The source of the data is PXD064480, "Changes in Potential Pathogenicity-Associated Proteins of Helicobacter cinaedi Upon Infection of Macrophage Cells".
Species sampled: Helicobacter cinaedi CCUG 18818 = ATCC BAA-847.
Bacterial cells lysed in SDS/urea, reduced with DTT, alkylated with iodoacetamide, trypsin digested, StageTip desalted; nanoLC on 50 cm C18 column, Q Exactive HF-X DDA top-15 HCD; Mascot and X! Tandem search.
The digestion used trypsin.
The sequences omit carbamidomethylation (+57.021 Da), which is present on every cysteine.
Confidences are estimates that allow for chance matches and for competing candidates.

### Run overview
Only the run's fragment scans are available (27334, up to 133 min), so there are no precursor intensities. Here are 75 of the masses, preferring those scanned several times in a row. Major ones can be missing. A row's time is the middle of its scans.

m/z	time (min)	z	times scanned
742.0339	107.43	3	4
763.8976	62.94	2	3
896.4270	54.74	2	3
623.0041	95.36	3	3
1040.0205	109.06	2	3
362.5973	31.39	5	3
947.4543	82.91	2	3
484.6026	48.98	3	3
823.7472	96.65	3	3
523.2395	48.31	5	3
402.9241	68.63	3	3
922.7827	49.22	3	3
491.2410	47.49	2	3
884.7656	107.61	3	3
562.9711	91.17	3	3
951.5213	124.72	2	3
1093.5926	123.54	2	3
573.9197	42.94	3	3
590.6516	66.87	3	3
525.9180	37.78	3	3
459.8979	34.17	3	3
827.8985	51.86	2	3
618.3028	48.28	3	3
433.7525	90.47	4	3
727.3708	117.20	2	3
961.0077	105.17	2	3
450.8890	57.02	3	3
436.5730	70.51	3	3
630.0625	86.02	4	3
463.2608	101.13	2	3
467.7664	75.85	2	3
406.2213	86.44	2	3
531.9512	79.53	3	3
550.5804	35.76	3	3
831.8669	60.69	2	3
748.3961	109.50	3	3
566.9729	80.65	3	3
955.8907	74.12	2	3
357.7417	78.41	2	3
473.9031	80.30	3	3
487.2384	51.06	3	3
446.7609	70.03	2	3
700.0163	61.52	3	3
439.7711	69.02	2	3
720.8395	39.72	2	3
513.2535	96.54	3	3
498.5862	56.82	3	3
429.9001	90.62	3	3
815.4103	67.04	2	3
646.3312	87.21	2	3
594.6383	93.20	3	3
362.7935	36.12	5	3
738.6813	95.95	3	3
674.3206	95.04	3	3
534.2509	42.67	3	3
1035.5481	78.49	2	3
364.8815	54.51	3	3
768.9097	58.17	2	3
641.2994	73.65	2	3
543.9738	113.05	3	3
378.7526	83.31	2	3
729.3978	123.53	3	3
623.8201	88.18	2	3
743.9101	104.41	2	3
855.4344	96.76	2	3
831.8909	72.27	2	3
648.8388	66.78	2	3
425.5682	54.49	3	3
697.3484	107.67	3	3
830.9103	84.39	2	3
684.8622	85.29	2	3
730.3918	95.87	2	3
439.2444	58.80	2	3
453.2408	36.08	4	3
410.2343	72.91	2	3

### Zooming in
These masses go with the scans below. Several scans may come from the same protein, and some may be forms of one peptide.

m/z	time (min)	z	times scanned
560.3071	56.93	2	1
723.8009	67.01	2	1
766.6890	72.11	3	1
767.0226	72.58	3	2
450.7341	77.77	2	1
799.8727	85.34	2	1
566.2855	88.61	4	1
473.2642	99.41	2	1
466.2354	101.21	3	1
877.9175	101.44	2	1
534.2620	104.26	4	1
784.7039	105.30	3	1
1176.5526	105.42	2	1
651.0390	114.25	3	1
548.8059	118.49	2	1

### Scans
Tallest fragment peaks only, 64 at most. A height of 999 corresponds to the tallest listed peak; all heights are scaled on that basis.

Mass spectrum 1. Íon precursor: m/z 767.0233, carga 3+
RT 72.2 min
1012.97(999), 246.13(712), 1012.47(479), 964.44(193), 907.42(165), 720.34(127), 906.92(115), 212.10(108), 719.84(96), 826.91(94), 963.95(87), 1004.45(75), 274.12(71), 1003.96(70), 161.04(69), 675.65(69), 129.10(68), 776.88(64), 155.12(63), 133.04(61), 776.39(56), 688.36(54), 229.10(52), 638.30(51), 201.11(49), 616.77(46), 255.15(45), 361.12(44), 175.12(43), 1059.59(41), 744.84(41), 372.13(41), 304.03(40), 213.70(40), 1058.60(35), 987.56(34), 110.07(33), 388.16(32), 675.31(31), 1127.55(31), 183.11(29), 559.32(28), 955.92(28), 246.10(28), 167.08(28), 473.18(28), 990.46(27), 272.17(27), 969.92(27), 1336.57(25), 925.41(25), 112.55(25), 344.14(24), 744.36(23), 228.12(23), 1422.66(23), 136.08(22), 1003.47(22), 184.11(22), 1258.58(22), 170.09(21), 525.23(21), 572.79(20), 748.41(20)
Ranking:
1) CIPNCTIYMANRDEVTSPR at M+2 (firm)
Ions assigned:
m/z 175.12: y1
m/z 272.17: y2
m/z 559.32: y5
m/z 688.36: y6
m/z 572.79: y10^2
m/z 638.30: y11^2
m/z 719.84: y12^2
m/z 776.39: y13^2
m/z 826.91: y14^2
m/z 906.92: y15^2
m/z 963.95: y16^2
m/z 1012.47: y17^2
m/z 675.31: y17^3
m/z 274.12: b2
m/z 969.92: b16^2
m/z 255.15: y2-17
m/z 1127.55: y10-17
m/z 1258.58: y11-17
m/z 1003.47: y17-18^2
m/z 1003.96: y17-17^2
m/z 133.04: a1
m/z 246.13: a2
m/z 184.11: int PN-28
m/z 212.10: int PN
m/z 372.13: int PNC
m/z 473.18: int PNCT
m/z 136.08: Y immonium
m/z 675.65: y17^3 iso1
m/z 720.34: y12^2 iso1
m/z 776.88: y13^2 iso1
m/z 907.42: y15^2 iso1
m/z 964.44: y16^2 iso1
m/z 1012.97: y17^2 iso1

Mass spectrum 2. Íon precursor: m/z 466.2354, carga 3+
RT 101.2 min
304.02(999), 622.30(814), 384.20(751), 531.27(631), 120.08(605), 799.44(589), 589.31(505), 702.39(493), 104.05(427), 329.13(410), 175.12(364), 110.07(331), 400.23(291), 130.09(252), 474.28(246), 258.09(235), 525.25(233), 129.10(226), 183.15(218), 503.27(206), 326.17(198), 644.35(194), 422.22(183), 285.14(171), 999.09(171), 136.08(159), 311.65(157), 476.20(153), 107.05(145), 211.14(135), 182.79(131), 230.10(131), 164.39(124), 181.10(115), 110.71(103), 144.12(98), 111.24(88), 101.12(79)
Ranking:
1) FVHFIMPCAFK (firm)
Ions assigned:
m/z 525.25: y4
m/z 622.30: y5
m/z 311.65: y5^2
m/z 384.20: b3
m/z 531.27: b4
m/z 644.35: b5
m/z 129.10: y1-18
m/z 130.09: y1-17
m/z 503.27: a4
m/z 329.13: int PCA
m/z 104.05: M immonium
m/z 110.07: H immonium
m/z 120.08: F immonium
Apparently also in the isolation window: MPLDLWR (2+, m/z 465.75): y1 175.12, y3 474.28, y4 589.31, y5 702.39, y6 799.44

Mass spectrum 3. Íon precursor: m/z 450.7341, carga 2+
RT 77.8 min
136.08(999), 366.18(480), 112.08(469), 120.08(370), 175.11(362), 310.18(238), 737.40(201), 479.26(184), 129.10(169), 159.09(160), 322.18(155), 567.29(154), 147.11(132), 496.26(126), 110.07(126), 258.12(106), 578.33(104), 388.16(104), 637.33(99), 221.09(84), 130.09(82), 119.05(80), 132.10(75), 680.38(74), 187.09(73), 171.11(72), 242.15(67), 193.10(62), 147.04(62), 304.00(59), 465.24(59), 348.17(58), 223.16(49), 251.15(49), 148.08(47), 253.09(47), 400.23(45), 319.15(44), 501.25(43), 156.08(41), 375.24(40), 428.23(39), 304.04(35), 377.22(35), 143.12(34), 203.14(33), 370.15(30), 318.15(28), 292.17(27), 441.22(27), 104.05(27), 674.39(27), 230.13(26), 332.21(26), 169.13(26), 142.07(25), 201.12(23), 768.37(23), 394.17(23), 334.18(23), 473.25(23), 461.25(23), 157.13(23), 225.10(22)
Ranking:
1) YGIAWYK (firm)
Ions assigned:
m/z 147.11: y1
m/z 310.18: y2
m/z 496.26: y3
m/z 567.29: y4
m/z 680.38: y5
m/z 737.40: y6
m/z 221.09: b2
m/z 334.18: b3
m/z 129.10: y1-18
m/z 130.09: y1-17
m/z 292.17: y2-18
m/z 193.10: a2
m/z 242.15: int GIA
m/z 428.23: int GIAW
m/z 136.08: Y immonium
m/z 159.09: W immonium

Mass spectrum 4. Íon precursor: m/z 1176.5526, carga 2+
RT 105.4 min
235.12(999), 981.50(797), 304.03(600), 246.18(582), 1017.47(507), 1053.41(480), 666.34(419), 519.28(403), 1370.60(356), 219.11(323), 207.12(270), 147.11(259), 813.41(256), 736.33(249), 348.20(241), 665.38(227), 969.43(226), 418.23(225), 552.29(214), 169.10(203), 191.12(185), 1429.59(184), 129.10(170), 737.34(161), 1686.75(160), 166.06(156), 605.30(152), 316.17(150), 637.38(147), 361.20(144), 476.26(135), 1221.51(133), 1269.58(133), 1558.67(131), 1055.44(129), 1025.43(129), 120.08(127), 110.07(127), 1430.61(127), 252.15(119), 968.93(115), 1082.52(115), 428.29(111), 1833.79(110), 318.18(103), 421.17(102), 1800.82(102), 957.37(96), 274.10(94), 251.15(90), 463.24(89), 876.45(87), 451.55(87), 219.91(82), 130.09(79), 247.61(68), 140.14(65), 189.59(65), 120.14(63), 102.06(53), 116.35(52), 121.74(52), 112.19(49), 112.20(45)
Ranking:
1) AFVPHLQECCGAPAFFTGDVK at M+1 (firm)
Ions assigned:
m/z 147.11: y1
m/z 246.18: y2
m/z 361.20: y3
m/z 418.23: y4
m/z 519.28: y5
m/z 666.34: y6
m/z 813.41: y7
m/z 981.50: y9
m/z 1269.58: y12
m/z 1558.67: y14
m/z 1686.75: y15
m/z 968.93: y17^2
m/z 1017.47: y18^2
m/z 219.11: b2
m/z 318.18: b3
m/z 552.29: b5
m/z 665.38: b6
m/z 1082.52: b9
m/z 1370.60: b12
m/z 129.10: y1-18
m/z 130.09: y1-17
m/z 191.12: a2
m/z 637.38: a6
m/z 169.10: int AP
m/z 207.12: int PH-28
m/z 235.12: int PH
m/z 251.15: int HL
m/z 274.10: int TGD
m/z 316.17: int PAF
m/z 348.20: int PHL
m/z 421.17: int FTGD
m/z 476.26: int PHLQ
m/z 605.30: int PHLQE
m/z 102.06: E immonium
m/z 110.07: H immonium
m/z 120.08: F immonium
m/z 969.43: y17^2 iso1

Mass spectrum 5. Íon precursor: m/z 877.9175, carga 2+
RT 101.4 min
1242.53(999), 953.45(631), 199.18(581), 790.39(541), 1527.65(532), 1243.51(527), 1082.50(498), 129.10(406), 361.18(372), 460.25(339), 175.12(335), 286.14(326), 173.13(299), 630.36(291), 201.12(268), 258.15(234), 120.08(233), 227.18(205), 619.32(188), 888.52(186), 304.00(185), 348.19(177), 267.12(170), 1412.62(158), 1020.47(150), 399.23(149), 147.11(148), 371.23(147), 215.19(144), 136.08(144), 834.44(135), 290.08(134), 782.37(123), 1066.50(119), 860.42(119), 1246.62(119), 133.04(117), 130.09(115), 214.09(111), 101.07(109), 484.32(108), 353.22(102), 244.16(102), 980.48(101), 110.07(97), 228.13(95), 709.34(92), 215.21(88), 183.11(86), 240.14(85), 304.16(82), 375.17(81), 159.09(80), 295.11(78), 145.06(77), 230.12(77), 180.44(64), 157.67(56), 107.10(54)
Ranking: not identified

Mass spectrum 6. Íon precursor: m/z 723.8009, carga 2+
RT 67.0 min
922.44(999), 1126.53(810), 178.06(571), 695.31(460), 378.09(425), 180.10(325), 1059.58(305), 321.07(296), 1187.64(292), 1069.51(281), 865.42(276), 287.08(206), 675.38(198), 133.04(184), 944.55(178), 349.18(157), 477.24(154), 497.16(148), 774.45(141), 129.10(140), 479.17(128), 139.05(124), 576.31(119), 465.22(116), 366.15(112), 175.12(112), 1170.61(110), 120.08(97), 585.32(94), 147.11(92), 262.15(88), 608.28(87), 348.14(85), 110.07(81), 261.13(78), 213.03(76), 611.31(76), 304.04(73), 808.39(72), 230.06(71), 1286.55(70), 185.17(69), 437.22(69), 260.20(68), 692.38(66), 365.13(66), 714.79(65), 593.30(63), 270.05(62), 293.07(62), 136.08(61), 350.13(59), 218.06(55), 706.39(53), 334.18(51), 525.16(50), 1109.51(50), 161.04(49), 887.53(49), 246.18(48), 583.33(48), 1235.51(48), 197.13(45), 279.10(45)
Ranking:
1) CCGFGGISMQSSR (firm)
Ions assigned:
m/z 175.12: y1
m/z 262.15: y2
m/z 349.18: y3
m/z 477.24: y4
m/z 608.28: y5
m/z 695.31: y6
m/z 808.39: y7
m/z 865.42: y8
m/z 922.44: y9
m/z 1069.51: y10
m/z 1126.53: y11
m/z 1286.55: y12
m/z 321.07: b2
m/z 378.09: b3
m/z 525.16: b4
m/z 1109.51: y11-17
m/z 133.04: a1
m/z 293.07: a2
m/z 497.16: a4
m/z 714.79: precursor-18^2
m/z 218.06: int CG
m/z 365.13: int CGF
m/z 120.08: F immonium

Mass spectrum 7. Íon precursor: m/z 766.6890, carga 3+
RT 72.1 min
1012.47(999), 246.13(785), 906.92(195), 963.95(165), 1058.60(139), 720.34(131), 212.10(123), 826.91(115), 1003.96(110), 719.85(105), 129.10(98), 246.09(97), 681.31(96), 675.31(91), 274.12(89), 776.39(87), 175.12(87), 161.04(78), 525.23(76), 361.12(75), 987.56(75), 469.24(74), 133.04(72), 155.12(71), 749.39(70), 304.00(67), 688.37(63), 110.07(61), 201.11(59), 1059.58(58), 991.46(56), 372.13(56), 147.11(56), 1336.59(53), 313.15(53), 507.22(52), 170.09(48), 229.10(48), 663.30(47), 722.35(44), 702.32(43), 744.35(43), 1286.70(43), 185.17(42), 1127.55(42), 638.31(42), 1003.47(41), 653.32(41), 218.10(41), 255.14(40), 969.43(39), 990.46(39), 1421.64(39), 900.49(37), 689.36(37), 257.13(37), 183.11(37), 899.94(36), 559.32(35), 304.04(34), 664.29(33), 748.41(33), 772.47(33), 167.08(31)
Ranking:
1) CIPNCTIYMANRDEVTSPR at M+1 (firm)
Ions assigned:
m/z 175.12: y1
m/z 559.32: y5
m/z 688.37: y6
m/z 638.31: y11^2
m/z 719.85: y12^2
m/z 776.39: y13^2
m/z 826.91: y14^2
m/z 906.92: y15^2
m/z 963.95: y16^2
m/z 1012.47: y17^2
m/z 675.31: y17^3
m/z 274.12: b2
m/z 255.14: y2-17
m/z 1127.55: y10-17
m/z 1421.64: y12-17
m/z 1003.47: y17-18^2
m/z 1003.96: y17-17^2
m/z 133.04: a1
m/z 246.13: a2
m/z 212.10: int PN
m/z 372.13: int PNC

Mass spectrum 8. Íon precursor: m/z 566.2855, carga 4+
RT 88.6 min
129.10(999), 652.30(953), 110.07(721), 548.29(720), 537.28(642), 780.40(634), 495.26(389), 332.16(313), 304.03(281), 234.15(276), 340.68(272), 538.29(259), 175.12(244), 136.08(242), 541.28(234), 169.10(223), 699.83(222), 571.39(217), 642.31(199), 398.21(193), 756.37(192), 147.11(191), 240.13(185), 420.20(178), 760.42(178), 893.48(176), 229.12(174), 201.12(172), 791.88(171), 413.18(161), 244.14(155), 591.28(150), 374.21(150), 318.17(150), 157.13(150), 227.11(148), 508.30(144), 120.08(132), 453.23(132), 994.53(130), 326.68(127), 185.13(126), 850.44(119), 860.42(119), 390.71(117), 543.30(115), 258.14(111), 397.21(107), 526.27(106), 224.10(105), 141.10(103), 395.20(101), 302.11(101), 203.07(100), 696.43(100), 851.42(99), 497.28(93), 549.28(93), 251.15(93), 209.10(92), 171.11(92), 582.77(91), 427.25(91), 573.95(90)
Ranking:
1) KDWLHALDSDSTLKDYAQR (firm)
Ions assigned:
m/z 175.12: y1
m/z 374.21: y3
m/z 537.28: y4
m/z 652.30: y5
m/z 780.40: y6
m/z 390.71: y6^2
m/z 893.48: y7
m/z 994.53: y8
m/z 541.28: y9^2
m/z 642.31: y11^2
m/z 699.83: y12^2
m/z 756.37: y13^2
m/z 791.88: y14^2
m/z 860.42: y15^2
m/z 573.95: y15^3
m/z 543.30: b4
m/z 340.68: b5^2
m/z 591.28: b10^2
m/z 851.42: y15-18^2
m/z 413.18: b3-17
m/z 526.27: b4-17
m/z 332.16: b5-17^2
m/z 582.77: b10-17^2
m/z 157.13: int AL-28
m/z 185.13: int AL
m/z 201.12: int LD-28
m/z 203.07: int DS
m/z 209.10: int HA
m/z 229.12: int LD
m/z 251.15: int LH
m/z 302.11: int DW
m/z 110.07: H immonium
m/z 136.08: Y immonium

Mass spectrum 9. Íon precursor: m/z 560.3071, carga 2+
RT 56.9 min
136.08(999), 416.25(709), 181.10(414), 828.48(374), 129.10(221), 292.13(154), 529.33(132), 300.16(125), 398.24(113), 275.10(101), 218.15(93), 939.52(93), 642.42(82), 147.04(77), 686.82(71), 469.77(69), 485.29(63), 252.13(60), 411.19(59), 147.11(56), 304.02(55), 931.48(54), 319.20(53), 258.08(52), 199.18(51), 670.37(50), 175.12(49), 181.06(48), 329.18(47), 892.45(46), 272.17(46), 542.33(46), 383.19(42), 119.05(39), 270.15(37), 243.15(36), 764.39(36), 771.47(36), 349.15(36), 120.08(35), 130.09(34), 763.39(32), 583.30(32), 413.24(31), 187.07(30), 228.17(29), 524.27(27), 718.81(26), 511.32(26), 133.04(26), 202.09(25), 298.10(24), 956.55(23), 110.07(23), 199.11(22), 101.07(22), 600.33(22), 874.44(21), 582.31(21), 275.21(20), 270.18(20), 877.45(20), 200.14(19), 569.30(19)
Ranking:
1) YQGEILPTAK (firm)
Ions assigned:
m/z 147.11: y1
m/z 218.15: y2
m/z 319.20: y3
m/z 416.25: y4
m/z 529.33: y5
m/z 642.42: y6
m/z 771.47: y7
m/z 828.48: y8
m/z 956.55: y9
m/z 292.13: b2
m/z 349.15: b3
m/z 129.10: y1-18
m/z 130.09: y1-17
m/z 200.14: y2-18
m/z 398.24: y4-18
m/z 511.32: y5-18
m/z 939.52: y9-17
m/z 469.77: y9-18^2
m/z 275.10: b2-17
m/z 181.10: int PT-18
m/z 187.07: int GE
m/z 199.11: int PT
m/z 252.13: int PTA-18
m/z 270.15: int PTA
m/z 300.16: int GEI
m/z 413.24: int GEIL
m/z 101.07: Q immonium
m/z 136.08: Y immonium

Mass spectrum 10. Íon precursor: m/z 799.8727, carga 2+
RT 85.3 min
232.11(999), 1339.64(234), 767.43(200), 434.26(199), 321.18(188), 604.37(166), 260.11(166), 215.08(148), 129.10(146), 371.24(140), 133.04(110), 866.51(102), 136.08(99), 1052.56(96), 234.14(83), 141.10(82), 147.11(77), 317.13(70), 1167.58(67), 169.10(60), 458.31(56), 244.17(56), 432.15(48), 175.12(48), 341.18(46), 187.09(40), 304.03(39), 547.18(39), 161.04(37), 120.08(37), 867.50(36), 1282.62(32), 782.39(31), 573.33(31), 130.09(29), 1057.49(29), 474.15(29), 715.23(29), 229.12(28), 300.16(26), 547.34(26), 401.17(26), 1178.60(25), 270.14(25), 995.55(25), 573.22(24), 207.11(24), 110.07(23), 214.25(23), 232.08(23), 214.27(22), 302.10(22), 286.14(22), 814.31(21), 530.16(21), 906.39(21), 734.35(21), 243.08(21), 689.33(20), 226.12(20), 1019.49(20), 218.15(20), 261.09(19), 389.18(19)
Ranking: no confident match

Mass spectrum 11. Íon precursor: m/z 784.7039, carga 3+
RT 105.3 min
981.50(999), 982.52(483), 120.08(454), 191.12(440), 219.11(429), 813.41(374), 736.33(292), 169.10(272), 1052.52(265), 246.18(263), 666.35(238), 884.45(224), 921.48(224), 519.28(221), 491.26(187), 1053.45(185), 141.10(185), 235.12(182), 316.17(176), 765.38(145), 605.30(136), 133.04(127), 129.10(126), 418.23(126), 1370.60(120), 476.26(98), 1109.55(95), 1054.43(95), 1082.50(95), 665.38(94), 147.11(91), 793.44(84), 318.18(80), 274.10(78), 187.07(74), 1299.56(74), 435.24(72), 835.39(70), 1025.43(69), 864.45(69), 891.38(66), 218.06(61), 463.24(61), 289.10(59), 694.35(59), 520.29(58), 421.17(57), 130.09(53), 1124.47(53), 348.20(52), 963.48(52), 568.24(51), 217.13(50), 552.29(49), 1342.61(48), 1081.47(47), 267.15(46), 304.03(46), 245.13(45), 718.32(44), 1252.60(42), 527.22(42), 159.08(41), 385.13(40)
Ranking:
1) AFVPHLQECCGAPAFFTGDVK at M+1 (firm)
Ions assigned:
m/z 147.11: y1
m/z 246.18: y2
m/z 418.23: y4
m/z 519.28: y5
m/z 666.35: y6
m/z 813.41: y7
m/z 884.45: y8
m/z 981.50: y9
m/z 491.26: y9^2
m/z 1109.55: y11
m/z 219.11: b2
m/z 318.18: b3
m/z 552.29: b5
m/z 665.38: b6
m/z 793.44: b7
m/z 1082.50: b9
m/z 1299.56: b11
m/z 1370.60: b12
m/z 1053.45: b19^2
m/z 129.10: y1-18
m/z 130.09: y1-17
m/z 963.48: y9-18
m/z 191.12: a2
m/z 1342.61: a12
m/z 141.10: int AP-28
m/z 159.08: int TG
m/z 169.10: int AP
m/z 218.06: int CG
m/z 235.12: int PH
m/z 274.10: int TGD
m/z 289.10: int CGA
m/z 316.17: int PAF
m/z 348.20: int PHL
m/z 421.17: int FTGD
m/z 476.26: int PHLQ
m/z 605.30: int PHLQE
m/z 120.08: F immonium
m/z 133.04: C(cam) immonium

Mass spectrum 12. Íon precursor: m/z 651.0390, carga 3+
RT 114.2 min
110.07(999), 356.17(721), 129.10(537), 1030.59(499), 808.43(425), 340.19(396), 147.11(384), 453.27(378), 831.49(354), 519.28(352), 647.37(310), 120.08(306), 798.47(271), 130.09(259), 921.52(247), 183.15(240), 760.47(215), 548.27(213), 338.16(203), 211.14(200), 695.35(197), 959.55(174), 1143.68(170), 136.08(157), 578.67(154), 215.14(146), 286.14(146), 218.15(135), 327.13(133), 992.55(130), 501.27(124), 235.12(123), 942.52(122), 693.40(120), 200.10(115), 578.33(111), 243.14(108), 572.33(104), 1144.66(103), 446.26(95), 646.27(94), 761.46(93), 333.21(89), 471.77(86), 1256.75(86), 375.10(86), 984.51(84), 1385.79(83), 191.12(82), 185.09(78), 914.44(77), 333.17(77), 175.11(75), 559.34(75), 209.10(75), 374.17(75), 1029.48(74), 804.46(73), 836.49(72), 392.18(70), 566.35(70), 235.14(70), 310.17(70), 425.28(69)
Ranking:
1) FAHPLELIAQALKGESVK (firm)
Ions assigned:
m/z 147.11: y1
m/z 333.21: y3
m/z 519.28: y5
m/z 647.37: y6
m/z 831.49: y8
m/z 959.55: y9
m/z 1030.59: y10
m/z 1143.68: y11
m/z 1256.75: y12
m/z 1385.79: y13
m/z 693.40: y13^2
m/z 798.47: y15^2
m/z 578.33: y16^3
m/z 356.17: b3
m/z 695.35: b6
m/z 808.43: b7
m/z 921.52: b8
m/z 992.55: b9
m/z 129.10: y1-18
m/z 130.09: y1-17
m/z 501.27: y5-18
m/z 942.52: y9-17
m/z 338.16: b3-18
m/z 191.12: a2
m/z 183.15: int PL-28
m/z 200.10: int AQ
m/z 209.10: int AH
m/z 211.14: int PL
m/z 215.14: int LE-28
m/z 235.12: int HP
m/z 243.14: int LE
m/z 340.19: int PLE
m/z 453.27: int PLEL
m/z 566.35: int PLELI
m/z 110.07: H immonium
m/z 120.08: F immonium
m/z 578.67: y16^3 iso1

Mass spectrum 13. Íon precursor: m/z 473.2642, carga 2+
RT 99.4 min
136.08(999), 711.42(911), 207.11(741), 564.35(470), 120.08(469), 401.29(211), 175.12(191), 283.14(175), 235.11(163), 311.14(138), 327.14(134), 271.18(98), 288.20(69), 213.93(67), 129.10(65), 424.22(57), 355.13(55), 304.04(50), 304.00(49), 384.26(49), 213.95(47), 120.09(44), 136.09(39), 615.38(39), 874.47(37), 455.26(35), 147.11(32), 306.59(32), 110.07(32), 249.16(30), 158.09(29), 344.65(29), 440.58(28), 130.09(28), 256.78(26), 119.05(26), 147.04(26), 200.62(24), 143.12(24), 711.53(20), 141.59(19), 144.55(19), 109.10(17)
Ranking:
1) AYFYLLR (firm)
Ions assigned:
m/z 175.12: y1
m/z 288.20: y2
m/z 401.29: y3
m/z 564.35: y4
m/z 711.42: y5
m/z 235.11: b2
m/z 158.09: y1-17
m/z 271.18: y2-17
m/z 384.26: y3-17
m/z 207.11: a2
m/z 283.14: int YF-28
m/z 311.14: int YF
m/z 424.22: int FYL
m/z 120.08: F immonium
m/z 136.08: Y immonium

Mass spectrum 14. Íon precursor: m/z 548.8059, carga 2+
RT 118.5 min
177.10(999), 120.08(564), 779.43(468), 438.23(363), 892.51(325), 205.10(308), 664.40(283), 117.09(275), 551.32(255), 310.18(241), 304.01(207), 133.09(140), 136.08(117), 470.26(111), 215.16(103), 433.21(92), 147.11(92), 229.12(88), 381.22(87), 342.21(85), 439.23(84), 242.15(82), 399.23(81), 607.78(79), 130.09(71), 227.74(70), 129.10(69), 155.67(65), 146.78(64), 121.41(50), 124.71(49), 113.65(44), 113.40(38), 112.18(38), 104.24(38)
Ranking:
1) GFLDLLGAYK (firm)
Ions assigned:
m/z 147.11: y1
m/z 310.18: y2
m/z 381.22: y3
m/z 438.23: y4
m/z 551.32: y5
m/z 664.40: y6
m/z 779.43: y7
m/z 892.51: y8
m/z 205.10: b2
m/z 433.21: b4
m/z 129.10: y1-18
m/z 130.09: y1-17
m/z 177.10: a2
m/z 229.12: int LD
m/z 242.15: int LGA
m/z 399.23: int DLLG
m/z 120.08: F immonium
m/z 136.08: Y immonium

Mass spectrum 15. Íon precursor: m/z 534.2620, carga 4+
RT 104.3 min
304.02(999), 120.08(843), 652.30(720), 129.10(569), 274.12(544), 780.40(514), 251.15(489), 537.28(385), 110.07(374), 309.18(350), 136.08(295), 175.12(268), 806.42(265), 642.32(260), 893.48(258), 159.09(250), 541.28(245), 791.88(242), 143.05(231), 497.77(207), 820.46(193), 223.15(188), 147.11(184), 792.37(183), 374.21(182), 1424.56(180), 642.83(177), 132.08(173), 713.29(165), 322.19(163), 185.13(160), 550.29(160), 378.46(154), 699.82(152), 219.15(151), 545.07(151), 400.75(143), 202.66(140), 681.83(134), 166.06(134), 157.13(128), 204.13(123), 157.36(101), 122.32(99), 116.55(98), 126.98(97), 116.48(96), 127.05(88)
Compared with scan 8, this peptide measures about 128.09 Da lighter. The peaks in common include scan 8's y4, y5, y6, y7, y9^2, y11^2, y12^2 and y14^2.
Ranking:
1) DWLHALDSDSTLKDYAQR (firm)
Ions assigned:
m/z 175.12: y1
m/z 374.21: y3
m/z 537.28: y4
m/z 652.30: y5
m/z 780.40: y6
m/z 893.48: y7
m/z 497.77: y8^2
m/z 541.28: y9^2
m/z 642.32: y11^2
m/z 699.82: y12^2
m/z 791.88: y14^2
m/z 274.12: a2
m/z 110.07: H immonium
m/z 136.08: Y immonium
m/z 159.09: W immonium

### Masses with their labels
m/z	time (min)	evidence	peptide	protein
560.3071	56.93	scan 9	YQGEILPTAK	Glycolate oxidase iron-sulfur subunit (A0AAI8QFZ0)
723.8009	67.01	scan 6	CCGFGGISMQSSR	Glycolate oxidase iron-sulfur subunit (A0AAI8QFZ0)
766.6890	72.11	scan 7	CIPNCTIYMANRDEVTSPR at M+1	Glycolate oxidase iron-sulfur subunit (A0AAI8QFZ0)
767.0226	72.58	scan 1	CIPNCTIYMANRDEVTSPR at M+2	Glycolate oxidase iron-sulfur subunit (A0AAI8QFZ0)
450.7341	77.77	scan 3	YGIAWYK	Glycolate oxidase iron-sulfur subunit (A0AAI8QFZ0)
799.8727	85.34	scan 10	unassigned	-
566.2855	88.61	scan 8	KDWLHALDSDSTLKDYAQR	Glycolate oxidase iron-sulfur subunit (A0AAI8QFZ0)
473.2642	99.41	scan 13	AYFYLLR	Glycolate oxidase iron-sulfur subunit (A0AAI8QFZ0)
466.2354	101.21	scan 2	FVHFIMPCAFK	Glycolate oxidase iron-sulfur subunit (A0AAI8QFZ0)
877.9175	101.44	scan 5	unassigned	-
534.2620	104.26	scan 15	DWLHALDSDSTLKDYAQR	Glycolate oxidase iron-sulfur subunit (A0AAI8QFZ0)
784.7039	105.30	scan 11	AFVPHLQECCGAPAFFTGDVK at M+1	Glycolate oxidase iron-sulfur subunit (A0AAI8QFZ0)
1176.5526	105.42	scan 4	AFVPHLQECCGAPAFFTGDVK at M+1	Glycolate oxidase iron-sulfur subunit (A0AAI8QFZ0)
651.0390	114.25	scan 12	FAHPLELIAQALKGESVK	Glycolate oxidase iron-sulfur subunit (A0AAI8QFZ0)
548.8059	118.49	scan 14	GFLDLLGAYK	Glycolate oxidase iron-sulfur subunit (A0AAI8QFZ0)

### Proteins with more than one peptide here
- Scans 1, 2, 3, 4, 6, 7, 8, 9, 11, 12, 13, 14 and 15: 11 peptides of Glycolate oxidase iron-sulfur subunit (HCBAA847_0152, A0AAI8QFZ0). These scans cover residues 17-45, 93-99, 101-107, 118-128, 165-174, 216-236, 272-290, 361-373 and 420-437 of its 437 residues.